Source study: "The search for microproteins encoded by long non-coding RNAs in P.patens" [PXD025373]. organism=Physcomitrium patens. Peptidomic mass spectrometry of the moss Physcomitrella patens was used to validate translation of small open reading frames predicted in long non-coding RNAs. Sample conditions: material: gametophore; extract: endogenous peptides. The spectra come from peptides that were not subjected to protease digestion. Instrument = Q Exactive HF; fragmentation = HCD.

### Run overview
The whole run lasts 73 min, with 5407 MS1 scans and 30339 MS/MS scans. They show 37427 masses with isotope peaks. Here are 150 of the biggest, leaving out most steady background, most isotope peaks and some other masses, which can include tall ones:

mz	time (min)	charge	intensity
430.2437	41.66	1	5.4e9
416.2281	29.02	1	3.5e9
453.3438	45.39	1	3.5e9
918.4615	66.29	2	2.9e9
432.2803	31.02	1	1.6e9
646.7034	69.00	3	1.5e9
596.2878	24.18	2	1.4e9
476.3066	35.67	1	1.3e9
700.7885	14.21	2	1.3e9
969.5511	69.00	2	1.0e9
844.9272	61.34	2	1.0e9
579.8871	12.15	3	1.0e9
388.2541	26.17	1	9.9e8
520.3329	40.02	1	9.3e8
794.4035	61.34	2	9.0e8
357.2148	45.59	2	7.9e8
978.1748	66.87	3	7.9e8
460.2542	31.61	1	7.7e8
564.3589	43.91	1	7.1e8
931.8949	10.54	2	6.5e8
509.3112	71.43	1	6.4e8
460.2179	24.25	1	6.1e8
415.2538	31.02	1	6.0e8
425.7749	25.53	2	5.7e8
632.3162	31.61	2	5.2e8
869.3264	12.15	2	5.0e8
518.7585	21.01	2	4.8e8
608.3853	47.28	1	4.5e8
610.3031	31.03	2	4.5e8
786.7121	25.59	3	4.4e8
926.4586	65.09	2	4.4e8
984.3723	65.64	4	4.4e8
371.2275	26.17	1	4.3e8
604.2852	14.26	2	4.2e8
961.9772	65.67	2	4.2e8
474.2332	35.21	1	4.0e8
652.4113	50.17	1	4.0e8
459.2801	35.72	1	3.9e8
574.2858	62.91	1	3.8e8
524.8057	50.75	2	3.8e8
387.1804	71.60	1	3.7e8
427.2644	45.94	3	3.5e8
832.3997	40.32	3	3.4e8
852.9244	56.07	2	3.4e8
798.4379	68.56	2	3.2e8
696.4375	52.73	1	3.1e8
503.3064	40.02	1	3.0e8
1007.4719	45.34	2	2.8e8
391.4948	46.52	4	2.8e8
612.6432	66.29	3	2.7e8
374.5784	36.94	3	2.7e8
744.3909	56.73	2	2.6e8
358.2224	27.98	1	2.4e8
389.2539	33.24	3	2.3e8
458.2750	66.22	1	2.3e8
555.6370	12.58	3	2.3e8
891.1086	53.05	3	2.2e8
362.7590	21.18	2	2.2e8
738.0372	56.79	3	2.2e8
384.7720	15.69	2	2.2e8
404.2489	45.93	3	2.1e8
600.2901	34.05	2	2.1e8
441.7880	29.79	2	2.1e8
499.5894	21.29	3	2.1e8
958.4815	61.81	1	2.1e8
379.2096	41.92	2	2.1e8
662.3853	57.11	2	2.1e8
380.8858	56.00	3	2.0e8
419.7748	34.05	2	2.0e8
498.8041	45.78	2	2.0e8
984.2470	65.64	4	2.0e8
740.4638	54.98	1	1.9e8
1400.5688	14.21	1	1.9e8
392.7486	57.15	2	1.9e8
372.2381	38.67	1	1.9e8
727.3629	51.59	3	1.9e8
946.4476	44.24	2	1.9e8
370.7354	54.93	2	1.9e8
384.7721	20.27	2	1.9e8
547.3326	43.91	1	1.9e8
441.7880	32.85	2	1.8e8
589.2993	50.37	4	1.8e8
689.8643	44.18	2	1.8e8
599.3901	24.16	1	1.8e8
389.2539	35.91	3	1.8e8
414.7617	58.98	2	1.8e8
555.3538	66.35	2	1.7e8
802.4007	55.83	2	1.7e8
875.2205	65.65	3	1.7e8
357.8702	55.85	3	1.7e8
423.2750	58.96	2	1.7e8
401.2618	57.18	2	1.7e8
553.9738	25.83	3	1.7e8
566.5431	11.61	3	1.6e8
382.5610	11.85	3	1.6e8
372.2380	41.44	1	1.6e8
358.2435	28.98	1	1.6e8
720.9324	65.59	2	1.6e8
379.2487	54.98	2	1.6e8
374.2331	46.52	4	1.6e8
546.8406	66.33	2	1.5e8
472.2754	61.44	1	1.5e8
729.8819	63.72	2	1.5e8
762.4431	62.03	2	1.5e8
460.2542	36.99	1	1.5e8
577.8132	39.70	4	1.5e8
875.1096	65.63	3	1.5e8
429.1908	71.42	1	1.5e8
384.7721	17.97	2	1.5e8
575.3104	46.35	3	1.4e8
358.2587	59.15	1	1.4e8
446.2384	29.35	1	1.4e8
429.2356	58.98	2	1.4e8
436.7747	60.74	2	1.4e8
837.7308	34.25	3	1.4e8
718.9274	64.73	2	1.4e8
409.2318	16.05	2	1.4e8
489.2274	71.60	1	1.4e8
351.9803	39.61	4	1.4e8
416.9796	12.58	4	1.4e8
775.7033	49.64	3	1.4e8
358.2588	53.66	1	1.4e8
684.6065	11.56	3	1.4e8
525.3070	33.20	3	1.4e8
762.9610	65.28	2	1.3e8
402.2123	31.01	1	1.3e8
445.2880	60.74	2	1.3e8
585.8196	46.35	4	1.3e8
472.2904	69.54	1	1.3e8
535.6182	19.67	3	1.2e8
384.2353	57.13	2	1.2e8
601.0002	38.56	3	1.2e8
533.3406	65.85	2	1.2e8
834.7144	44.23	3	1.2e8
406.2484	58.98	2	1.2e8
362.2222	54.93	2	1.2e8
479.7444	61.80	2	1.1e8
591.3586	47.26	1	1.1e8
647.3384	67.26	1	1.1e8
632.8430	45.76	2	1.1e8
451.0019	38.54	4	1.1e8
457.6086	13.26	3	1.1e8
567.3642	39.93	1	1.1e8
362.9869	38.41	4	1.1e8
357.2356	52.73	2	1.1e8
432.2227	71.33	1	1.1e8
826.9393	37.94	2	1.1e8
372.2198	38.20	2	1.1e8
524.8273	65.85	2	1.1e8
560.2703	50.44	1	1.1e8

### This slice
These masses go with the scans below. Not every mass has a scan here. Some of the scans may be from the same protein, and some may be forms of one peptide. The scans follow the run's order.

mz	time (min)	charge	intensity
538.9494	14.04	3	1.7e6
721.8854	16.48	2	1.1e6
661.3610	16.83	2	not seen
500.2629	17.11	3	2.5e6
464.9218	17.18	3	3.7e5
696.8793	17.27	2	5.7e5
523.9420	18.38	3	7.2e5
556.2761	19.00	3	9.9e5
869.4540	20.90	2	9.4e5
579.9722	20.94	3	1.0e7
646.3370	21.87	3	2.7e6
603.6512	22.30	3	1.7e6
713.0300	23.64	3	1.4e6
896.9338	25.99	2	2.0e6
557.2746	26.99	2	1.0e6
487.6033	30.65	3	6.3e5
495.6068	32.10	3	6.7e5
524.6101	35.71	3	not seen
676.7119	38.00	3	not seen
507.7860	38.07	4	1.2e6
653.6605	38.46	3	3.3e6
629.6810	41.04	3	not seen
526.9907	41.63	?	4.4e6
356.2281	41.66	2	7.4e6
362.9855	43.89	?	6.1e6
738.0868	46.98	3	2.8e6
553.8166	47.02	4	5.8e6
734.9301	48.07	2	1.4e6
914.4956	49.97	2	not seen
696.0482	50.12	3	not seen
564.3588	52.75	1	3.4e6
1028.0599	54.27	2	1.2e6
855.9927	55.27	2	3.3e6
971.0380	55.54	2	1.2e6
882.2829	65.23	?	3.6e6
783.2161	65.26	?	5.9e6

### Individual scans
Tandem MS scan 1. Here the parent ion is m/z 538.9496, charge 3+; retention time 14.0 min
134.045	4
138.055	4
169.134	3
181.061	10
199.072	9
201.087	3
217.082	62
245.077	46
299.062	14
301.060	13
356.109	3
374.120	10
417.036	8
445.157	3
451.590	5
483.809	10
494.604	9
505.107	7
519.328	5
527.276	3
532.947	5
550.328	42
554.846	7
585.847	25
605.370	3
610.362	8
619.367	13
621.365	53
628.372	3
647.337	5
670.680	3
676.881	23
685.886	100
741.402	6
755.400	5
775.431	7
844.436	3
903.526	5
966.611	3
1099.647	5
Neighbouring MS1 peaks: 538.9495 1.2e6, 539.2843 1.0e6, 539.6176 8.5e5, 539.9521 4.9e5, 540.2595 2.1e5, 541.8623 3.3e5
Proposed peptides:
#1 DEEAAPVKKAKNSLD - 99%
From: EF1Bgamma class glutathione S-transferase (EF1Bgamma1, A9SXF9)
Fragment ions:
134.045  y1
647.337  y6
775.431  y7
903.526  y8
1099.647  y10
550.328  y10²⁺
585.847  y11²⁺
621.365  y12²⁺
685.886  y13²⁺
245.077  b2
374.120  b3
445.157  b4
741.402  b14²⁺
676.881  y13-H2O²⁺
356.109  b3-H2O
217.082  a2
532.947  precursor-H2O³⁺
201.087  EA internal

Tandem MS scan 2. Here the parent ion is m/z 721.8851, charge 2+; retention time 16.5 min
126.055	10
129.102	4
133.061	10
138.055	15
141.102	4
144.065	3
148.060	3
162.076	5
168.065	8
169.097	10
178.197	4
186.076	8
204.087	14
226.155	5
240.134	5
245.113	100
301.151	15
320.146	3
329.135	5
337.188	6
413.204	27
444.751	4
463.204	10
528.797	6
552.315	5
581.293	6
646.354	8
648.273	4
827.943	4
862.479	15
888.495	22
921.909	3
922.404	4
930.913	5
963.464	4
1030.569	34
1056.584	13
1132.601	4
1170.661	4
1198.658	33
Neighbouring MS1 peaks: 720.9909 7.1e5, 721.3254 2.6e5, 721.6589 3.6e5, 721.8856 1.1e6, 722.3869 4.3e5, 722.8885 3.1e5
Proposed peptides:
#1 AAPAPKPASAPAPAPE - 90%
From: EF1Bgamma class glutathione S-transferase (EF1Bgamma1, A9SXF9)
Fragment ions:
148.060  y1
245.113  y2
413.204  y4
581.293  y6
1132.601  y12
240.134  b3
862.479  b10
1030.569  b12
1198.658  b14
1170.661  a14
141.102  AP-CO internal
169.097  AP internal
226.155  PK internal
337.188  APAP internal
552.315  PKPASA internal

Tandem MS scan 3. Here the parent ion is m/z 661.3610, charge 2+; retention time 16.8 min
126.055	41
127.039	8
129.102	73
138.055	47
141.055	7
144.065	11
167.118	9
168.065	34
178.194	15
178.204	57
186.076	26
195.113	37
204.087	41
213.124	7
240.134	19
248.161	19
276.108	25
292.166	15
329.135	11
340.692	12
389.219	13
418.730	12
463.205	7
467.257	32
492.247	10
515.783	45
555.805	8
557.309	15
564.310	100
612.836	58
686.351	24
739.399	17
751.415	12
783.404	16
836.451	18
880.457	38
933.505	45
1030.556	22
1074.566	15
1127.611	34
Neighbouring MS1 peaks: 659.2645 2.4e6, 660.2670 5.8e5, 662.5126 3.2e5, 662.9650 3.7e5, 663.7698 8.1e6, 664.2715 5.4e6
Proposed peptides:
#1 PPPPPPPPPAEKT - 99%
From: NADH dehydrogenase [ubiquinone] flavoprotein 1, mitochondrial (LOC112281950, A0A2K1KNZ1)
Fragment ions:
248.161  y2
739.399  y7
836.451  y8
418.730  y8²⁺
933.505  y9
467.257  y9²⁺
1030.556  y10
515.783  y10²⁺
1127.611  y11
564.310  y11²⁺
612.836  y12²⁺
195.113  b2
292.166  b3
389.219  b4
1074.566  b11
167.118  a2
492.247  PPPAE internal
557.309  PPPPPA internal

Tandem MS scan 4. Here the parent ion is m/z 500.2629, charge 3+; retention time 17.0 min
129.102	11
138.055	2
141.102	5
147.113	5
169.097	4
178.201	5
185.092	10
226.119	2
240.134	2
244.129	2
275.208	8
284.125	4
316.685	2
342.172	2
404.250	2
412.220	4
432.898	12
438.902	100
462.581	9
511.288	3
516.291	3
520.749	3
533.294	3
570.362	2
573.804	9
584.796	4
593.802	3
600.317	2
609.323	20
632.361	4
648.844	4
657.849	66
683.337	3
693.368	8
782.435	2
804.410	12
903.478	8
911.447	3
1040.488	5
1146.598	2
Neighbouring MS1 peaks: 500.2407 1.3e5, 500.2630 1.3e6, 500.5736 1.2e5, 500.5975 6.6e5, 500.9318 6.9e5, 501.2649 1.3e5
Proposed peptides:
#1 [Acetyl]-AAPADKVGDVEEKK - 99%
From: STI1/HOP DP domain-containing protein (LOC112285686, A9RGG9)
Fragment ions:
147.113  y1
275.208  y2
404.250  y3
533.294  y4
632.361  y5
316.685  y5²⁺
804.410  y7
903.478  y8
516.291  y9²⁺
1146.598  y10
573.804  y10²⁺
609.323  y11²⁺
657.849  y12²⁺
438.902  y12³⁺
693.368  y13²⁺
462.581  y13³⁺
185.092  b2
129.102  y1-H2O
600.317  y11-H2O²⁺
648.844  y12-H2O²⁺
141.102  AP-CO internal
169.097  AP internal
240.134  APA internal
244.129  DK internal
284.125  PAD internal
412.220  PADK internal
511.288  PADKV internal

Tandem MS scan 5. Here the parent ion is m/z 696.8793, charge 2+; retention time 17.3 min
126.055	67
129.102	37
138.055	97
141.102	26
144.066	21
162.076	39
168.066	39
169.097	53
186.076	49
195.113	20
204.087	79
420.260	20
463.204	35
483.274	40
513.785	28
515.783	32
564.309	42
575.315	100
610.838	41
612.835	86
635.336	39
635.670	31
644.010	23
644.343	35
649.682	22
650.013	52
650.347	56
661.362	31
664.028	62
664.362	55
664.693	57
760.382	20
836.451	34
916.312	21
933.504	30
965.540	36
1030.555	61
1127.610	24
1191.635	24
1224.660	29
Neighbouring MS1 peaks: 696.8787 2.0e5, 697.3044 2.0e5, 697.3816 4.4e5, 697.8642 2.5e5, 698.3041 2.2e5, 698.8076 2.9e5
Against scan 3, this peptide measures about 71.04 Da heavier. Recurring here: scan 3's y8, y9, y10, y10²⁺, y11, y11²⁺ and y12²⁺.
Proposed peptides:
#1 APPPPPPPPPAEKT - 90%
From: NADH dehydrogenase [ubiquinone] flavoprotein 1, mitochondrial (LOC112281950, A0A2K1KNZ1)
Fragment ions:
836.451  y8
933.504  y9
1030.555  y10
515.783  y10²⁺
1127.610  y11
564.309  y11²⁺
1224.660  y12
612.835  y12²⁺
661.362  y13²⁺
169.097  b2
141.102  a2

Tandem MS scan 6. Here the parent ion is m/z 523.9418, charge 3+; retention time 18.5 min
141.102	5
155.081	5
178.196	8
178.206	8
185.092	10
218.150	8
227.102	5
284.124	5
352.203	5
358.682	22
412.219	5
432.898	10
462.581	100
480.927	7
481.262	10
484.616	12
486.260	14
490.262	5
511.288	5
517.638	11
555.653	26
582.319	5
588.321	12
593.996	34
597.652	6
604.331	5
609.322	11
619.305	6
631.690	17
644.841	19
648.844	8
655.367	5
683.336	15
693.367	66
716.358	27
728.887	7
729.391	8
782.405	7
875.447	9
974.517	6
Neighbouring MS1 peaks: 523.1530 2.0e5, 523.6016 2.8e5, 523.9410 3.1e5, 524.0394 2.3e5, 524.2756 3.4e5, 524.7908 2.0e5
Against scan 4, this peptide measures about 71.04 Da heavier. The peaks in common include scan 4's b2. Moved by the same mass, divided by the ion's charge: scan 4's y1 to 218.150 (y2 here), y4 to 604.331 (y5 here), y5²⁺ to 352.203 (y6²⁺ here), y7 to 875.447 (y8 here), y8 to 974.517 (y9 here).
Proposed peptides:
#1 [Acetyl]-AAPADKVGDVEEKKA - 99%
From: STI1/HOP DP domain-containing protein (LOC112285686, A9RGG9)
Fragment ions:
218.150  y2
604.331  y5
352.203  y6²⁺
875.447  y8
974.517  y9
609.322  y11²⁺
644.841  y12²⁺
693.367  y13²⁺
462.581  y13³⁺
728.887  y14²⁺
486.260  y14³⁺
185.092  b2
284.124  PAD internal
412.219  PADK internal
511.288  PADKV internal
729.391  y14²⁺ M+1

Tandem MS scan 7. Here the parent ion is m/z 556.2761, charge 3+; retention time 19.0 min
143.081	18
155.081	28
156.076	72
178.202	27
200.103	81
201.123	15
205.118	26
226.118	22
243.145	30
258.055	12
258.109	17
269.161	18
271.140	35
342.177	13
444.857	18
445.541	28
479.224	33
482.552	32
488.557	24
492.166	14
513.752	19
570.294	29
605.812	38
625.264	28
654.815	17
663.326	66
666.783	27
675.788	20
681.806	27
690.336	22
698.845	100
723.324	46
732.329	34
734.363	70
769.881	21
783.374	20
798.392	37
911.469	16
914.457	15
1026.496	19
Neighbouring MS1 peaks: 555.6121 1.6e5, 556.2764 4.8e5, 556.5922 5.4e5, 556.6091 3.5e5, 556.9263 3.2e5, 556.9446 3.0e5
Proposed peptides:
#1 AGAAADALDKNNNTALH - 99%
From: STI1/HOP DP domain-containing protein (LOC112285686, A9RGG9)
Fragment ions:
156.076  y1
269.161  y2
783.374  y7
911.469  y8
1026.496  y9
513.752  y9²⁺
570.294  y10²⁺
605.812  y11²⁺
663.326  y12²⁺
698.845  y13²⁺
734.363  y14²⁺
769.881  y15²⁺
798.392  y16²⁺
200.103  b3
271.140  b4
342.177  b5
654.815  y12-NH3²⁺
690.336  y13-NH3²⁺
243.145  a4
143.081  AA internal
258.109  AAD internal

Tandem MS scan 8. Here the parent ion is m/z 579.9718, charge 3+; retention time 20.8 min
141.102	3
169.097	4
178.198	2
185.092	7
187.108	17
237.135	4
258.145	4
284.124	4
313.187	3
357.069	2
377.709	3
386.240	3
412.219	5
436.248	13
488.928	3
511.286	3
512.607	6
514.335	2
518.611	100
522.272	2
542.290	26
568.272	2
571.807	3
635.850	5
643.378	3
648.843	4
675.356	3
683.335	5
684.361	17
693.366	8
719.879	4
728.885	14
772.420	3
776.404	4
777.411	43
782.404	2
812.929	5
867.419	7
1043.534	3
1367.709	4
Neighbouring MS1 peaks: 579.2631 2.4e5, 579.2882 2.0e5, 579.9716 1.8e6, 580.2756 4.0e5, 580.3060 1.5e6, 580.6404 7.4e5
Against scan 6, this peptide measures about 168.09 Da heavier. Recurring here: that scan's b2. Shifted by that mass, divided by the ion's charge: scan 6's y2 to 386.240 (y4 here), y5 to 772.420 (y7 here), y6²⁺ to 436.248 (y8²⁺ here), y8 to 1043.534 (y10 here), y11²⁺ to 693.366 (y13²⁺ here).
Proposed peptides:
#1 [Acetyl]-AAPADKVGDVEEKKAPA - 99%
From: STI1/HOP DP domain-containing protein (LOC112285686, A9RGG9)
Fragment ions:
187.108  y2
258.145  y3
386.240  y4
514.335  y5
643.378  y6
772.420  y7
436.248  y8²⁺
1043.534  y10
522.272  y10²⁺
571.807  y11²⁺
635.850  y12²⁺
693.366  y13²⁺
728.885  y14²⁺
777.411  y15²⁺
518.611  y15³⁺
812.929  y16²⁺
542.290  y16³⁺
185.092  b2
867.419  b9
776.404  b15²⁺
169.097  y2-H2O
313.187  y6-H2O²⁺
377.709  y7-H2O²⁺
1367.709  y13-H2O
684.361  y13-H2O²⁺
719.879  y14-H2O²⁺
284.124  PAD internal
412.219  PADK internal
511.286  PADKV internal

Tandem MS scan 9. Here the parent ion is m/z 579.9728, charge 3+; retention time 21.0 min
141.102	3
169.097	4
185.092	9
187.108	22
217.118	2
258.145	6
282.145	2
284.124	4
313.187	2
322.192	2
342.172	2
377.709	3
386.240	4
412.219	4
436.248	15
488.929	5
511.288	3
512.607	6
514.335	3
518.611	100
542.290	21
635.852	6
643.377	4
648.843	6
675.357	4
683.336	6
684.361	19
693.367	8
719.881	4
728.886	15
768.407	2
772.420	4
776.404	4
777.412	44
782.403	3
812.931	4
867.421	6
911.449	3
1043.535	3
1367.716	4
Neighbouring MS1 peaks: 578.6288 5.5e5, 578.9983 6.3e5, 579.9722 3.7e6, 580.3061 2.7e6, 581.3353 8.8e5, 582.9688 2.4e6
Same precursor as scan 8 and at about the same time. Recurring here: scan 8's y10, y12²⁺, y13²⁺, y14²⁺, y15²⁺, y15³⁺, y16²⁺ and y16³⁺.
Proposed peptides:
#1 [Acetyl]-AAPADKVGDVEEKKAPA - 99%
From: STI1/HOP DP domain-containing protein (LOC112285686, A9RGG9)
Fragment ions:
187.108  y2
258.145  y3
386.240  y4
514.335  y5
643.377  y6
322.192  y6²⁺
772.420  y7
436.248  y8²⁺
1043.535  y10
635.852  y12²⁺
693.367  y13²⁺
728.886  y14²⁺
777.412  y15²⁺
518.611  y15³⁺
812.931  y16²⁺
542.290  y16³⁺
185.092  b2
282.145  b3
867.421  b9
776.404  b15²⁺
169.097  y2-H2O
313.187  y6-H2O²⁺
377.709  y7-H2O²⁺
1367.716  y13-H2O
684.361  y13-H2O²⁺
719.881  y14-H2O²⁺
768.407  y15-H2O²⁺
284.124  PAD internal
412.219  PADK internal
511.288  PADKV internal

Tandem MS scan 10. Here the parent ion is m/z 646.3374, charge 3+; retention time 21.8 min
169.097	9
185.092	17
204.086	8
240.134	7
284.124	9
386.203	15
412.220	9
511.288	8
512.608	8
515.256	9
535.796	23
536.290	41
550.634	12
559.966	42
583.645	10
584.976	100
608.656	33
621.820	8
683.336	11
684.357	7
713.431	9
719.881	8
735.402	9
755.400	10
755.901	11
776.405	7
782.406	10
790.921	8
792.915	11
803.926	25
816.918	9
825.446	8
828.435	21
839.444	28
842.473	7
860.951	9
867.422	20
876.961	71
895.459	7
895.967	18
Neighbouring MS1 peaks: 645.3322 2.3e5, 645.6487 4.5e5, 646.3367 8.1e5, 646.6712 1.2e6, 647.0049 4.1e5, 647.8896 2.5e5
Against scan 9, the neutral mass is about 199.09 Da heavier. Recurring here: that scan's b2, b9 and b15²⁺. Shifted by that mass, divided by the ion's charge: scan 9's y2 to 386.203 (y5 here), y5 to 713.431 (y8 here), y6 to 842.473 (y9 here), y8²⁺ to 535.796 (y11²⁺ here), y12²⁺ to 735.402 (y15²⁺ here).
Proposed peptides:
#1 [Acetyl]-AAPADKVGDVEEKKAPAAAG - 99%
From: STI1/HOP DP domain-containing protein (LOC112285686, A9RGG9)
Fragment ions:
386.203  y5
713.431  y8
842.473  y9
535.796  y11²⁺
621.820  y13²⁺
735.402  y15²⁺
792.915  y16²⁺
828.435  y17²⁺
876.961  y18²⁺
584.976  y18³⁺
608.656  y19³⁺
185.092  b2
867.422  b9
776.405  b15²⁺
895.967  b18²⁺
825.446  y9-NH3
240.134  APA internal
284.124  PAD internal
412.220  PADK internal
511.288  PADKV internal

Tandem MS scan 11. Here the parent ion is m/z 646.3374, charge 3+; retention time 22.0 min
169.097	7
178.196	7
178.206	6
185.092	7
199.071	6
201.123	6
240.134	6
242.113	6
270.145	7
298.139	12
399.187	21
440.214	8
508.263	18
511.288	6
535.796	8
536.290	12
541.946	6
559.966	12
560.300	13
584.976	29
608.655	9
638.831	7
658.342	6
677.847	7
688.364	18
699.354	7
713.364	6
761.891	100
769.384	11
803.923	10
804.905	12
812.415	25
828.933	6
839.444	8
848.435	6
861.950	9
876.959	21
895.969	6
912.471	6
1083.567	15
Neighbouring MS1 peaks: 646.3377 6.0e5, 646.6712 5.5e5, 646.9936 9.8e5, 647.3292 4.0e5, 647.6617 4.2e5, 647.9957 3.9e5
The same precursor as scan 10 and at about the same time. Recurring here: scan 10's b2, b18²⁺, y11²⁺, y18²⁺, y18³⁺ and y19³⁺.
Proposed peptides:
#1 [Acetyl]-AAPADKVGDVEEKKAPAAAG - 60%
From: STI1/HOP DP domain-containing protein (LOC112285686, A9RGG9), if the peptide is right
Fragment ions:
535.796  y11²⁺
876.959  y18²⁺
584.976  y18³⁺
912.471  y19²⁺
608.655  y19³⁺
185.092  b2
895.969  b18²⁺

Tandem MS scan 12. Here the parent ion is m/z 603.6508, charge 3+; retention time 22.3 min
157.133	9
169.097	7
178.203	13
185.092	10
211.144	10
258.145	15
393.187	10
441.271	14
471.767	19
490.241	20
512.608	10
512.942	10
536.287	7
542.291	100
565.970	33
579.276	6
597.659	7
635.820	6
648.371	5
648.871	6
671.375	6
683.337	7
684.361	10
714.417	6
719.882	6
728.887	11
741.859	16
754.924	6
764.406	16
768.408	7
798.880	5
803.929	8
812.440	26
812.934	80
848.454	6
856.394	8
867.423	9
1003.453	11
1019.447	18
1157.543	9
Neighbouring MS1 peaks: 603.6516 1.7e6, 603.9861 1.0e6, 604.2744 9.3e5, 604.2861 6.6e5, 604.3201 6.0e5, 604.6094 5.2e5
Against scan 9, the neutral mass is about 71.03 Da heavier. The peaks in common include scan 9's b2 and b9. Moved by the same mass, divided by the ion's charge: that scan's y2 to 258.145 (y3 here), y6 to 714.417 (y7 here), y8²⁺ to 471.767 (y9²⁺ here), y12²⁺ to 671.375 (y13²⁺ here), y13²⁺ to 728.887 (y14²⁺ here).
Proposed peptides:
#1 [Acetyl]-AAPADKVGDVEEKKAPAA - 90%
From: STI1/HOP DP domain-containing protein (LOC112285686, A9RGG9)
Fragment ions:
258.145  y3
714.417  y7
471.767  y9²⁺
671.375  y13²⁺
728.887  y14²⁺
764.406  y15²⁺
812.934  y16²⁺
542.291  y16³⁺
848.454  y17²⁺
565.970  y17³⁺
185.092  b2
867.423  b9
719.882  y14-H2O²⁺
803.929  y16-H2O²⁺
579.276  b6-NH3

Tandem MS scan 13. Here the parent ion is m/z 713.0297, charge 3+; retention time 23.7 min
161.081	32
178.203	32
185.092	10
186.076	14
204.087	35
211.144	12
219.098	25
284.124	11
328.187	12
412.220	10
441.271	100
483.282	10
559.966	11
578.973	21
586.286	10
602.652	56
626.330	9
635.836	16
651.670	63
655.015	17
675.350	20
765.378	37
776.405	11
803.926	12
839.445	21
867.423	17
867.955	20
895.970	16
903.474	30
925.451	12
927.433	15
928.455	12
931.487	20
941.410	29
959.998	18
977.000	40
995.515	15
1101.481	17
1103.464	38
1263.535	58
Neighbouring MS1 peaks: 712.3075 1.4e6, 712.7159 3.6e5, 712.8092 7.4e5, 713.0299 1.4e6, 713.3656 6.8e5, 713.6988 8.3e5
Relative to scan 10, this peptide measures about 200.08 Da heavier. The peaks in common include scan 10's b2, b9, b15²⁺ and b18²⁺. Moved by the same mass, divided by the ion's charge: that scan's y5 to 586.286 (y7 here), y11²⁺ to 635.836 (y13²⁺ here), y18²⁺ to 977.000 (y20²⁺ here), y18³⁺ to 651.670 (y20³⁺ here), y19³⁺ to 675.350 (y21³⁺ here).
Proposed peptides:
#1 [Acetyl]-AAPADKVGDVEEKKAPAAAGAE - 90%
From: STI1/HOP DP domain-containing protein (LOC112285686, A9RGG9)
Fragment ions:
219.098  y2
586.286  y7
635.836  y13²⁺
977.000  y20²⁺
651.670  y20³⁺
675.350  y21³⁺
185.092  b2
867.423  b9
776.405  b15²⁺
895.970  b18²⁺
931.487  b19²⁺
959.998  b20²⁺
995.515  b21²⁺
284.124  PAD internal
412.220  PADK internal

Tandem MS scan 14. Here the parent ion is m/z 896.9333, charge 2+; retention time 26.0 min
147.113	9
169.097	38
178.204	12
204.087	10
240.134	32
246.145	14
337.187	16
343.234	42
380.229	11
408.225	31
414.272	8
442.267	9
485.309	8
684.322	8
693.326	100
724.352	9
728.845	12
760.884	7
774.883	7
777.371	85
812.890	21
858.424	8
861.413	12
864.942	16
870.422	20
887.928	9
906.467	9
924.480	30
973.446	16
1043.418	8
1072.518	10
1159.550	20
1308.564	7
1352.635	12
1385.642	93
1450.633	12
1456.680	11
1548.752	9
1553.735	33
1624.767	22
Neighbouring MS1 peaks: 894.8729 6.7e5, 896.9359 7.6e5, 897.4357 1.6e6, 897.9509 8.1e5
Proposed peptides:
#1 APAPAPESVDDEEAAPVK - 99%
From: EF1Bgamma class glutathione S-transferase (EF1Bgamma1, A9SXF9)
Fragment ions:
147.113  y1
343.234  y3
414.272  y4
485.309  y5
858.424  y8
973.446  y9
1072.518  y10
1159.550  y11
1385.642  y13
693.326  y13²⁺
1456.680  y14
728.845  y14²⁺
1553.735  y15
777.371  y15²⁺
1624.767  y16
812.890  y16²⁺
861.413  y17²⁺
169.097  b2
240.134  b3
337.187  b4
408.225  b5
1308.564  b13
1450.633  b15
684.322  y13-H2O²⁺
380.229  a5
887.928  precursor-H2O²⁺
Probable second peptide in the scan: APPTDKQSVPTDDPVVQ [z=2] - y2 246.145, y4 442.267, y8 870.422, b9 924.480, b13 1352.635, b15 1548.752

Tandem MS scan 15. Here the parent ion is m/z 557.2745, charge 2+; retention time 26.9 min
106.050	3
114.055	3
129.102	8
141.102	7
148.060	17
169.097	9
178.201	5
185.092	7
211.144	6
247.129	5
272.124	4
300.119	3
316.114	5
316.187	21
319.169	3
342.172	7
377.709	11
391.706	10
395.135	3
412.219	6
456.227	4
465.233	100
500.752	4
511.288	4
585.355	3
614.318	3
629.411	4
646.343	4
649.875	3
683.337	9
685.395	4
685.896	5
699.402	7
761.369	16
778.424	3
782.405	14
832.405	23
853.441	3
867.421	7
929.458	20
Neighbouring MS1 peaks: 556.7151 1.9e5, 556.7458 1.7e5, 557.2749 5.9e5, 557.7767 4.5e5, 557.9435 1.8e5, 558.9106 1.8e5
Compared with scan 4, the neutral mass is about 385.23 Da lighter. Shared peaks include scan 4's b2. Moved by the same mass, divided by the ion's charge: that scan's y4 to 148.060 (y1 here), y5 to 247.129 (y2 here), y10 to 761.369 (y7 here), y12²⁺ to 465.233 (y9²⁺ here), y13²⁺ to 500.752 (y10²⁺ here).
Proposed peptides:
#1 [Acetyl]-AAPADKVGDVE - 99%
From: STI1/HOP DP domain-containing protein (LOC112285686, A9RGG9)
Fragment ions:
148.060  y1
247.129  y2
646.343  y6
761.369  y7
832.405  y8
929.458  y9
465.233  y9²⁺
500.752  y10²⁺
114.055  b1
185.092  b2
867.421  b9
456.227  y9-H2O²⁺
141.102  AP-CO internal
169.097  AP internal
272.124  VGD internal
412.219  PADK internal
511.288  PADKV internal

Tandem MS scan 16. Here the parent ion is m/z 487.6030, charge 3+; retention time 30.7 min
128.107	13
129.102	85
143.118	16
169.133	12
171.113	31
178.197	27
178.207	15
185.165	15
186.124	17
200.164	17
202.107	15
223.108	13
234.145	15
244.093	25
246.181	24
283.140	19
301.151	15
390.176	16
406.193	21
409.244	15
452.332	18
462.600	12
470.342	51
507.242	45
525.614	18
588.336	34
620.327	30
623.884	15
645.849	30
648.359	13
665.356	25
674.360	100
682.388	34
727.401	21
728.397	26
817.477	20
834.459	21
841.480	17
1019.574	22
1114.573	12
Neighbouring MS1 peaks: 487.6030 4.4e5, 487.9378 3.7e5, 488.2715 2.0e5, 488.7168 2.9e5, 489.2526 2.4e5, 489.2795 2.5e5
Proposed peptides:
#1 IGDGVGKTILTGDKS - 99%
From: Pectinesterase (LOC112292604, A0A2K1JCY2)
Fragment ions:
234.145  y2
406.193  y4
507.242  y5
620.327  y6
834.459  y8
1019.574  y10
588.336  y12²⁺
645.849  y13²⁺
674.360  y14²⁺
171.113  b2
728.397  b8
841.480  b9
665.356  y14-H2O²⁺
143.118  a2
186.124  GK internal
301.151  GDK internal

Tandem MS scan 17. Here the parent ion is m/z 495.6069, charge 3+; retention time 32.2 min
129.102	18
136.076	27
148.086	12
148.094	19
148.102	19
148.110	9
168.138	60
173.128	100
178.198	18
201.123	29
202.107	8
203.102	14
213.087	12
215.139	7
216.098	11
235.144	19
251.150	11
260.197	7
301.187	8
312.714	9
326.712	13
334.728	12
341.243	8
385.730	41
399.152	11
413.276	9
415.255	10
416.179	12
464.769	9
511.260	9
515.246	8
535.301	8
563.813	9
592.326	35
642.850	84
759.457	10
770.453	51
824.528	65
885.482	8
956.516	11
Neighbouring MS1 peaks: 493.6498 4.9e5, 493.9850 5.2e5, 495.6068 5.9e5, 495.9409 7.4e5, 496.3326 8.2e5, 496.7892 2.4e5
Proposed peptides:
#1 SLTGGLADPQREIK - 99%
From: Uncharacterized protein (LOC112287866, A9TQZ0)
Fragment ions:
260.197  y2
770.453  y6
385.730  y6²⁺
885.482  y7
956.516  y8
535.301  y9²⁺
563.813  y10²⁺
592.326  y11²⁺
642.850  y12²⁺
201.123  b2
129.102  y1-H2O
173.128  a2
213.087  DP internal
215.139  LT internal
216.098  TGG internal
511.260  PQRE internal

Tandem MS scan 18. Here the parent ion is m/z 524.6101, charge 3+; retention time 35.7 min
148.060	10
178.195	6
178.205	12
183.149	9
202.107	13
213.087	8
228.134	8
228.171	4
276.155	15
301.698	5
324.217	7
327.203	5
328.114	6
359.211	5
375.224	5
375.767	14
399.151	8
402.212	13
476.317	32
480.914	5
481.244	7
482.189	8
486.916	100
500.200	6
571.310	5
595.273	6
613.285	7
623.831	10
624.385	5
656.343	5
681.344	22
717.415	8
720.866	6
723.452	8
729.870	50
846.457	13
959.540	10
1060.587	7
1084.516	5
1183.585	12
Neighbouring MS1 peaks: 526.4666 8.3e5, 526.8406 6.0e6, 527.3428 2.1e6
Proposed peptides:
#1 LPDDATIEDKVVKE - 99%
From: UTP--glucose-1-phosphate uridylyltransferase (LOC112288713, A9S087)
Fragment ions:
148.060  y1
276.155  y2
375.224  y3
301.698  y5²⁺
717.415  y6
359.211  y6²⁺
846.457  y7
959.540  y8
1060.587  y9
623.831  y11²⁺
681.344  y12²⁺
729.870  y13²⁺
486.916  y13³⁺
613.285  b6
720.866  y13-H2O²⁺
595.273  b6-H2O
183.149  a2
328.114  PDD internal
399.151  PDDA internal
500.200  PDDAT internal

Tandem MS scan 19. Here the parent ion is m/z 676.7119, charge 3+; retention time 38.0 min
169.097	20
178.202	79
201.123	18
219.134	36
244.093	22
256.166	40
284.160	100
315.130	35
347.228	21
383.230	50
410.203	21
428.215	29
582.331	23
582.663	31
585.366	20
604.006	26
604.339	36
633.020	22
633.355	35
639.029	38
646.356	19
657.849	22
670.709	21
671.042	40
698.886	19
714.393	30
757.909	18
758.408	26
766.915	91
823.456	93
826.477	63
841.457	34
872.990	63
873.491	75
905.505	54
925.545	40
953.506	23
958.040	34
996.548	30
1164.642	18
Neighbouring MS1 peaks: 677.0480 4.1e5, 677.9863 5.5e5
Proposed peptides:
#1 [Acetyl]-AGLVIHSQKVNKNSYKSL - 90%
From: EF1Bgamma class glutathione S-transferase (EF1Bgamma1, A9SXF9)
Fragment ions:
219.134  y2
347.228  y3
953.506  y8
766.915  y13²⁺
823.456  y14²⁺
872.990  y15²⁺
958.040  y17²⁺
639.029  y17³⁺
284.160  b3
383.230  b4
841.457  b15²⁺
905.505  b16²⁺
201.123  y2-H2O
582.331  y10-NH3²⁺
646.356  y11-NH3²⁺
757.909  y13-H2O²⁺
758.408  y13-NH3²⁺
256.166  a3
670.709  precursor-H2O³⁺
671.042  precursor-NH3³⁺
873.491  y15²⁺ M+1
Probable second peptide in the scan: ENALVGAAKAAPAVA [z=2] - b2 244.093, b3 315.130, b4 428.215, y10 826.477, y11 925.545, b11 996.548, b13 1164.642

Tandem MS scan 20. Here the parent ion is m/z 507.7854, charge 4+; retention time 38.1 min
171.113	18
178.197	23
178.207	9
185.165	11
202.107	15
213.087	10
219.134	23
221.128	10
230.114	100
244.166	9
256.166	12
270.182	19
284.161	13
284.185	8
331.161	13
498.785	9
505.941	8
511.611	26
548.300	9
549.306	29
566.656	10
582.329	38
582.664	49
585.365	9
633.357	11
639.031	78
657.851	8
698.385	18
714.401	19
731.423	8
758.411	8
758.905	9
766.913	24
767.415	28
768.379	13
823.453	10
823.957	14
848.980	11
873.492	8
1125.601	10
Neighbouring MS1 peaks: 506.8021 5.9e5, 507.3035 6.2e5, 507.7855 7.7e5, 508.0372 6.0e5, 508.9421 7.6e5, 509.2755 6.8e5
Same neutral mass as scan 19, at another charge and at about the same time. Recurring here: that scan's b3, y2, y13²⁺, y14²⁺ and y17³⁺.
Proposed peptides:
#1 [Acetyl]-AGLVIHSQKVNKNSYKSL - 90%
From: EF1Bgamma class glutathione S-transferase (EF1Bgamma1, A9SXF9)
Fragment ions:
219.134  y2
698.385  y12²⁺
766.913  y13²⁺
511.611  y13³⁺
823.453  y14²⁺
549.306  y14³⁺
582.329  y15³⁺
639.031  y17³⁺
284.161  b3
256.166  a3
270.182  GLV internal
582.664  y15³⁺ M+1
767.415  y13²⁺ M+1
823.957  y14²⁺ M+1

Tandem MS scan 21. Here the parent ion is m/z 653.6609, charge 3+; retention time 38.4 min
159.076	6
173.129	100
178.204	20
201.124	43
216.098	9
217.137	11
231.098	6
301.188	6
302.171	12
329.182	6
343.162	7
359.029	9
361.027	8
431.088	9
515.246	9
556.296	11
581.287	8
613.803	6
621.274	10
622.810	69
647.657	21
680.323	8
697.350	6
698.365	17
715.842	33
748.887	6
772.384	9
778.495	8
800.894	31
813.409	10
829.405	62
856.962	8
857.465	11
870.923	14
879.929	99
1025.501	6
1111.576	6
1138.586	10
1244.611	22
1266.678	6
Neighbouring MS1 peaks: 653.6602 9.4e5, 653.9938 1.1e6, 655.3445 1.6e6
Relative to scan 17, the neutral mass is about 474.16 Da heavier. Recurring here: that scan's b2. Shifted by that mass, divided by the ion's charge: scan 17's y6 to 1244.611 (y10 here), y6²⁺ to 622.810 (y10²⁺ here), y9²⁺ to 772.384 (y13²⁺ here), y10²⁺ to 800.894 (y14²⁺ here), y11²⁺ to 829.405 (y15²⁺ here).
Proposed peptides:
#1 SLTGGLADPQREIKETED - 90%
From: Uncharacterized protein (LOC112287866, A9TQZ0)
Fragment ions:
621.274  y5
1244.611  y10
622.810  y10²⁺
680.323  y11²⁺
715.842  y12²⁺
772.384  y13²⁺
800.894  y14²⁺
829.405  y15²⁺
879.929  y16²⁺
201.124  b2
302.171  b3
613.803  y10-H2O²⁺
870.923  y16-H2O²⁺
697.350  b8-H2O
173.129  a2
647.657  precursor-H2O³⁺
159.076  TG internal
216.098  TGG internal
231.098  ET internal
329.182  LTGG internal

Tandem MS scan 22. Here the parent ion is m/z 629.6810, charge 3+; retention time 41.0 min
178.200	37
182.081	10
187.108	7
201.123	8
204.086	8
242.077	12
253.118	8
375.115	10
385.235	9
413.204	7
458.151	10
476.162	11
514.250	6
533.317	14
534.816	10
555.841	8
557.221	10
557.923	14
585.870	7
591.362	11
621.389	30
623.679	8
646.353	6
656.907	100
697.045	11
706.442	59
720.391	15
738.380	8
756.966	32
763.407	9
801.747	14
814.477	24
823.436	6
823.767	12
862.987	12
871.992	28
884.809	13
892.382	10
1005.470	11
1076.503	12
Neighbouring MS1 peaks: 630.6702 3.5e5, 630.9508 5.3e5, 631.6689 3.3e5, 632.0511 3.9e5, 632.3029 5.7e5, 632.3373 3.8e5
Proposed peptides:
#1 GSDDTVAAQQSGRLKKLL - 90%
From: Glutaredoxin domain-containing protein (LOC112295259, A0A2K1J015)
Fragment ions:
585.870  y10²⁺
621.389  y11²⁺
656.907  y12²⁺
706.442  y13²⁺
756.966  y14²⁺
814.477  y15²⁺
871.992  y16²⁺
375.115  b4
476.162  b5
862.987  y16-H2O²⁺
242.077  b3-H2O
458.151  b5-H2O
557.221  b6-H2O
623.679  precursor-H2O³⁺
201.123  TV internal

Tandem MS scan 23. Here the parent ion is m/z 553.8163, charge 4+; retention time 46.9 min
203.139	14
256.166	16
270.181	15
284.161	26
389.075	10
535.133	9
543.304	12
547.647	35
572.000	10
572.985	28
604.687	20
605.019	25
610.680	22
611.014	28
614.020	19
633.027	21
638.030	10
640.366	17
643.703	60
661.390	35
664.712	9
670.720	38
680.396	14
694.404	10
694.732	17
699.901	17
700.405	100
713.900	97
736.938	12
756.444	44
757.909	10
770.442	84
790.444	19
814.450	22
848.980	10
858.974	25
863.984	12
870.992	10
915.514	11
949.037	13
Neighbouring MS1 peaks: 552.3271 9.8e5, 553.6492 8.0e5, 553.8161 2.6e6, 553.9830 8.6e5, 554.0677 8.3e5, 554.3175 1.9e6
Relative to scan 19, this peptide measures about 184.12 Da heavier. Recurring here: that scan's b3. Moved by the same mass, divided by the ion's charge: that scan's y13²⁺ to 858.974 (y15²⁺ here), y14²⁺ to 915.514 (y16²⁺ here), y17³⁺ to 700.405 (y19³⁺ here).
Proposed peptides:
#1 [Acetyl]-AGLVIHSQKVNKNSYKSLIA - 90%
From: EF1Bgamma class glutathione S-transferase (EF1Bgamma1, A9SXF9)
Fragment ions:
203.139  y2
790.444  y14²⁺
858.974  y15²⁺
572.985  y15³⁺
915.514  y16²⁺
610.680  y16³⁺
643.703  y17³⁺
700.405  y19³⁺
284.161  b3
256.166  a3
270.181  GLV internal
611.014  y16³⁺ M+1

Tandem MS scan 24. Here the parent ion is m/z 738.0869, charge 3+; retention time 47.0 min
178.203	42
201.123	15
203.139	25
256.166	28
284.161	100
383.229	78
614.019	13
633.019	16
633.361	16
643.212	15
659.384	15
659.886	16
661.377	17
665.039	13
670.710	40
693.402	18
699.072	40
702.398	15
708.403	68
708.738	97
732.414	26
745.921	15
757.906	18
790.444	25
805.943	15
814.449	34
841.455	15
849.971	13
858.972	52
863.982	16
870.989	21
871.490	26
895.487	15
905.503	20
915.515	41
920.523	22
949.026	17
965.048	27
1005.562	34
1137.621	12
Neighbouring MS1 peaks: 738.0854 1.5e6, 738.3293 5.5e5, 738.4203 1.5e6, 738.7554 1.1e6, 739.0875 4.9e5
Same neutral mass as scan 23, in a different charge state and at about the same time. The peaks in common include that scan's b3, y2, y14²⁺, y15²⁺ and y16²⁺.
Proposed peptides:
#1 [Acetyl]-AGLVIHSQKVNKNSYKSLIA - 99%
From: EF1Bgamma class glutathione S-transferase (EF1Bgamma1, A9SXF9)
Fragment ions:
203.139  y2
895.487  y8
1137.621  y10
790.444  y14²⁺
858.972  y15²⁺
915.515  y16²⁺
965.048  y17²⁺
284.161  b3
383.229  b4
659.384  b12²⁺
841.455  b15²⁺
905.503  b16²⁺
949.026  b17²⁺
1005.562  b18²⁺
849.971  y15-H2O²⁺
702.398  b7-H2O
256.166  a3
732.414  precursor-NH3³⁺
201.123  SL internal
659.886  b12²⁺ M+1

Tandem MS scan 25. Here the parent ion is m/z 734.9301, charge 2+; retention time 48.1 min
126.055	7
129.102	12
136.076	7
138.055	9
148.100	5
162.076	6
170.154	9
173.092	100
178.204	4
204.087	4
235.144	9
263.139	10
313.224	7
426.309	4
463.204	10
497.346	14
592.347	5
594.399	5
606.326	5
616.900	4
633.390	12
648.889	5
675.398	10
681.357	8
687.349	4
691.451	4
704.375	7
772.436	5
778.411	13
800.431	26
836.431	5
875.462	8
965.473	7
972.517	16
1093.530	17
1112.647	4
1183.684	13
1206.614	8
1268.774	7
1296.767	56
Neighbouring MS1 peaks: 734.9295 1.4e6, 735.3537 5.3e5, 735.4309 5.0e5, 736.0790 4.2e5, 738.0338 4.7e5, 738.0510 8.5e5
Proposed peptides:
#1 AIKLAPPPPPSGGLPG - 99%
From: Uncharacterized protein (LOC112280626, A0A2K1KT03)
Fragment ions:
173.092  y2
681.357  y8
778.411  y9
875.462  y10
972.517  y11
313.224  b3
426.309  b4
497.346  b5
594.399  b6
691.451  b7
1183.684  b13
592.347  b13²⁺
1296.767  b14
648.889  b14²⁺
1268.774  a14
Probable second peptide in the scan: VYLGAETTRSMGLA [z=2] - b2 263.139, y8 836.431, y9 965.473, y11 1093.530, y12 1206.614

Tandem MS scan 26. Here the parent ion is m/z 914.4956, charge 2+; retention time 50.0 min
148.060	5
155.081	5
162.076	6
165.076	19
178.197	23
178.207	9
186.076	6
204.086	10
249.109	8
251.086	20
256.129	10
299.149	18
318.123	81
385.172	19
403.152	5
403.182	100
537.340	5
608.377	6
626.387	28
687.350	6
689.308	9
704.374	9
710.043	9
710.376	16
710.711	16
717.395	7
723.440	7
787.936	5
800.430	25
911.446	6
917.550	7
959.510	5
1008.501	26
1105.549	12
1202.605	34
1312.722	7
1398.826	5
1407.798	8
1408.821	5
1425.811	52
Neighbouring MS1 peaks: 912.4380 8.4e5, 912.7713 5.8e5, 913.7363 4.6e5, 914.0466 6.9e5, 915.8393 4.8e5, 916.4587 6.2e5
Proposed peptides:
#1 EAIKLAPPPPPSGGLPGTE - 90%
From: Uncharacterized protein (LOC112280626, A0A2K1KT03)
Fragment ions:
148.060  y1
249.109  y2
403.182  y4
911.446  y10
1008.501  y11
1105.549  y12
1202.605  y13
626.387  b6
723.440  b7
917.550  b9
1312.722  b14
1425.811  b15
385.172  y4-H2O
537.340  b5-H2O
608.377  b6-H2O
1407.798  b15-H2O
155.081  PG internal
256.129  PGT internal

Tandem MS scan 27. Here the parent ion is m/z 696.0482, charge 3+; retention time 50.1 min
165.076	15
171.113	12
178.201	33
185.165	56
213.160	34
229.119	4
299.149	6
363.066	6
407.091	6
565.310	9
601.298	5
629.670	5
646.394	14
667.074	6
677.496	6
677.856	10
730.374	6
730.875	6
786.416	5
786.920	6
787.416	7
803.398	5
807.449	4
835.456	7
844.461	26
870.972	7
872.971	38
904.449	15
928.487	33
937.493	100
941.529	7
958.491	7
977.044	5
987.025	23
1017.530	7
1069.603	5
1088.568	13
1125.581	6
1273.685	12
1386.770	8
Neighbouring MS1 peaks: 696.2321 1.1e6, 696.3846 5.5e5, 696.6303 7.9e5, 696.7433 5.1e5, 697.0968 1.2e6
Proposed peptides:
#1 IVEGPGFIGKAITVRNTAGAD - 99%
From: Pectinesterase (LOC112292604, A0A2K1JCY2)
Fragment ions:
803.398  y8
904.449  y9
1017.530  y10
1088.568  y11
1273.685  y13
1386.770  y14
844.461  y17²⁺
872.971  y18²⁺
937.493  y19²⁺
987.025  y20²⁺
213.160  b2
1069.603  b11
941.529  b19²⁺
977.044  b20²⁺
787.416  y16-NH3²⁺
835.456  y17-H2O²⁺
928.487  y19-H2O²⁺
185.165  a2
171.113  IG internal
229.119  VE internal

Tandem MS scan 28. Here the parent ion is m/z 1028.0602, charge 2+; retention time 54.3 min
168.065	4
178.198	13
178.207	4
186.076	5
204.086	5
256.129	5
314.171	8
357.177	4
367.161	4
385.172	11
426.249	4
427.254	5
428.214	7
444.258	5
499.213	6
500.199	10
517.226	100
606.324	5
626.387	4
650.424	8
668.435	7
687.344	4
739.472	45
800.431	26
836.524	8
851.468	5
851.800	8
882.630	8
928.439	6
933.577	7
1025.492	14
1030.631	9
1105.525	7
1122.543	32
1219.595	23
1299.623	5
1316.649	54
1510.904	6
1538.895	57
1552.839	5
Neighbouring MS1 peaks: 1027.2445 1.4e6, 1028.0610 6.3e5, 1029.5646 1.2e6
Proposed peptides:
#1 LEAIKLAPPPPPSGGLPGTEN - 99%
From: Uncharacterized protein (LOC112280626, A0A2K1KT03)
Fragment ions:
517.226  y5
928.439  y10
1025.492  y11
1122.543  y12
1219.595  y13
1316.649  y14
314.171  b3
427.254  b4
668.435  b6
739.472  b7
836.524  b8
933.577  b9
1030.631  b10
1538.895  b16
499.213  y5-H2O
500.199  y5-NH3
1105.525  y12-NH3
1299.623  y14-NH3
650.424  b6-H2O
1510.904  a16
256.129  PGT internal
385.172  PGTE internal

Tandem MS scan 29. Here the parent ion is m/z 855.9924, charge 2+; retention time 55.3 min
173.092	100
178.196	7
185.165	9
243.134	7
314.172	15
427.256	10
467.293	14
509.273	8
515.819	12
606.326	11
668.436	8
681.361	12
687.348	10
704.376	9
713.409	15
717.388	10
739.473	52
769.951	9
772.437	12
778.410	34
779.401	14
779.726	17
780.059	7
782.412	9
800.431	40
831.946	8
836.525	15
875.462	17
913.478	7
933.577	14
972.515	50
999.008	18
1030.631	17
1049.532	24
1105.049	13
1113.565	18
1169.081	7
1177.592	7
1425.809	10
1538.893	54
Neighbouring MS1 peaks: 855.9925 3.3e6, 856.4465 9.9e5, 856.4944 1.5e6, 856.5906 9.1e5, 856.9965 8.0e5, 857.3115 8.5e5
Compared with scan 25, this peptide measures about 242.12 Da heavier. The peaks in common include scan 25's y2, y8, y9, y10 and y11. Shifted by that mass: scan 25's b4 to 668.436 (b6 here), b5 to 739.473 (b7 here), b6 to 836.525 (b8 here), b7 to 933.577 (b9 here), b13 to 1425.809 (b15 here).
Proposed peptides:
#1 LEAIKLAPPPPPSGGLPG - 99%
From: Uncharacterized protein (LOC112280626, A0A2K1KT03)
Fragment ions:
173.092  y2
681.361  y8
778.410  y9
875.462  y10
972.515  y11
243.134  b2
314.172  b3
427.256  b4
668.436  b6
739.473  b7
836.525  b8
933.577  b9
467.293  b9²⁺
1030.631  b10
515.819  b10²⁺
1425.809  b15
713.409  b15²⁺
1538.893  b16
769.951  b16²⁺
509.273  PPSGGL internal

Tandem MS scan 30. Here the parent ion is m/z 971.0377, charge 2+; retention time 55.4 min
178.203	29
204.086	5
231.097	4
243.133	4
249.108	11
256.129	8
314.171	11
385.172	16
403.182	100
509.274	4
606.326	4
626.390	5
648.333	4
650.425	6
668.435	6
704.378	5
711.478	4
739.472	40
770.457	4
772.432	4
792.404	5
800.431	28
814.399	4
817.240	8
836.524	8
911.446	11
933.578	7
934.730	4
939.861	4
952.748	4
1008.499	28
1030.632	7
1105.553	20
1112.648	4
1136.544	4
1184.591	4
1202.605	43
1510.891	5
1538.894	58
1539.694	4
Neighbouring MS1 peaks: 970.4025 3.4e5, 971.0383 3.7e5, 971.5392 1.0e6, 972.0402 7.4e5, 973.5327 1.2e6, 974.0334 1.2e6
Compared with scan 26, the neutral mass is about 113.08 Da heavier. Recurring here: that scan's y2, y4, y10, y11, y12 and y13. Moved by the same mass: that scan's b6 to 739.472 (b7 here), b7 to 836.524 (b8 here), b9 to 1030.632 (b10 here), b15 to 1538.894 (b16 here).
Proposed peptides:
#1 LEAIKLAPPPPPSGGLPGTE - 99%
From: Uncharacterized protein (LOC112280626, A0A2K1KT03)
Fragment ions:
249.108  y2
403.182  y4
814.399  y9
911.446  y10
1008.499  y11
1105.553  y12
1202.605  y13
243.133  b2
314.171  b3
668.435  b6
739.472  b7
836.524  b8
933.578  b9
1030.632  b10
1538.894  b16
231.097  y2-H2O
385.172  y4-H2O
1184.591  y13-H2O
650.425  b6-H2O
711.478  a7
1510.891  a16
256.129  PGT internal
509.274  PPSGGL internal

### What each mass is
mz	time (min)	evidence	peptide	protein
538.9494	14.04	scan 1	DEEAAPVKKAKNSLD	EF1Bgamma1
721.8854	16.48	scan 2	AAPAPKPASAPAPAPE	EF1Bgamma1
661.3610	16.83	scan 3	PPPPPPPPPAEKT	NADH dehydrogenase [ubiquinone] flavoprotein 1, mitochondrial (A0A2K1KNZ1)
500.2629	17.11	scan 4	[Acetyl]-AAPADKVGDVEEKK	STI1/HOP DP domain-containing protein (A9RGG9)
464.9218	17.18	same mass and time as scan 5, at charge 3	APPPPPPPPPAEKT	NADH dehydrogenase [ubiquinone] flavoprotein 1, mitochondrial (A0A2K1KNZ1)
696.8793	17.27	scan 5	APPPPPPPPPAEKT	NADH dehydrogenase [ubiquinone] flavoprotein 1, mitochondrial (A0A2K1KNZ1)
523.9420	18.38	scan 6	[Acetyl]-AAPADKVGDVEEKKA	STI1/HOP DP domain-containing protein (A9RGG9)
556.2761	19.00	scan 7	AGAAADALDKNNNTALH	STI1/HOP DP domain-containing protein (A9RGG9)
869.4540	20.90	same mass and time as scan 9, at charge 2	[Acetyl]-AAPADKVGDVEEKKAPA	STI1/HOP DP domain-containing protein (A9RGG9)
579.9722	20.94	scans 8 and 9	[Acetyl]-AAPADKVGDVEEKKAPA	STI1/HOP DP domain-containing protein (A9RGG9)
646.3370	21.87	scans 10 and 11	[Acetyl]-AAPADKVGDVEEKKAPAAAG	STI1/HOP DP domain-containing protein (A9RGG9)
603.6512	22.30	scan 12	[Acetyl]-AAPADKVGDVEEKKAPAA	STI1/HOP DP domain-containing protein (A9RGG9)
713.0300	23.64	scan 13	[Acetyl]-AAPADKVGDVEEKKAPAAAGAE	STI1/HOP DP domain-containing protein (A9RGG9)
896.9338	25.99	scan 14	APAPAPESVDDEEAAPVK	EF1Bgamma1
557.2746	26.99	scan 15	[Acetyl]-AAPADKVGDVE	STI1/HOP DP domain-containing protein (A9RGG9)
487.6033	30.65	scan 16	IGDGVGKTILTGDKS	Pectinesterase (A0A2K1JCY2)
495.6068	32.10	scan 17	SLTGGLADPQREIK	Uncharacterized protein (A9TQZ0)
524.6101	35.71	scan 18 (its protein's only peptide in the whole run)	LPDDATIEDKVVKE	UTP--glucose-1-phosphate uridylyltransferase (A9S087) (rests on one peptide)
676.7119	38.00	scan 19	[Acetyl]-AGLVIHSQKVNKNSYKSL	EF1Bgamma1
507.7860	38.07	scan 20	[Acetyl]-AGLVIHSQKVNKNSYKSL	EF1Bgamma1
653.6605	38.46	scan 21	SLTGGLADPQREIKETED	Uncharacterized protein (A9TQZ0)
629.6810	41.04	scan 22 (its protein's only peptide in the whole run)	GSDDTVAAQQSGRLKKLL	Glutaredoxin domain-containing protein (A0A2K1J015) (rests on one peptide)
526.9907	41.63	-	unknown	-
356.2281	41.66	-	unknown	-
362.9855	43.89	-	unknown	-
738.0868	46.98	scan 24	[Acetyl]-AGLVIHSQKVNKNSYKSLIA	EF1Bgamma1
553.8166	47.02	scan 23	[Acetyl]-AGLVIHSQKVNKNSYKSLIA	EF1Bgamma1
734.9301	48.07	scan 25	AIKLAPPPPPSGGLPG	Uncharacterized protein (A0A2K1KT03)
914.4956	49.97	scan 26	EAIKLAPPPPPSGGLPGTE	Uncharacterized protein (A0A2K1KT03)
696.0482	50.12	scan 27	IVEGPGFIGKAITVRNTAGAD	Pectinesterase (A0A2K1JCY2)
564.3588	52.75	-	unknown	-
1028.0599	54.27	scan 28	LEAIKLAPPPPPSGGLPGTEN	Uncharacterized protein (A0A2K1KT03)
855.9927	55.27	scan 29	LEAIKLAPPPPPSGGLPG	Uncharacterized protein (A0A2K1KT03)
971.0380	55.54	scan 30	LEAIKLAPPPPPSGGLPGTE	Uncharacterized protein (A0A2K1KT03)
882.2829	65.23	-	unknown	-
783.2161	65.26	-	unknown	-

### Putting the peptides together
- Scans 1, 2, 14, 19, 20, 23 and 24: 5 peptides of EF1Bgamma class glutathione S-transferase (EF1Bgamma1, A9SXF9). These scans cover residues 2-21 and 243-276 of its 431 residues.
- Scans 3 and 5: 2 peptides of NADH dehydrogenase [ubiquinone] flavoprotein 1, mitochondrial (LOC112281950, A0A2K1KNZ1). These scans cover residues 41-54 of its 490 residues.
- Scans 4, 6, 7, 8, 9, 10, 12, 13 and 15: 8 peptides of STI1/HOP DP domain-containing protein (LOC112285686, A9RGG9). These scans cover residues 2-23 and 274-290 of its 343 residues. Scan 11 may belong here too.
- Scans 16 and 27: 2 peptides of Pectinesterase (LOC112292604, A0A2K1JCY2). These scans cover residues 339-353 and 369-389 of its 599 residues.
- Scans 17 and 21: 2 peptides of Uncharacterized protein (LOC112287866, A9TQZ0). These scans cover residues 83-100 of its 451 residues.
- Scans 25, 26, 28, 29 and 30: 5 peptides of Uncharacterized protein (LOC112280626, A0A2K1KT03). These scans cover residues 77-97 of its 222 residues.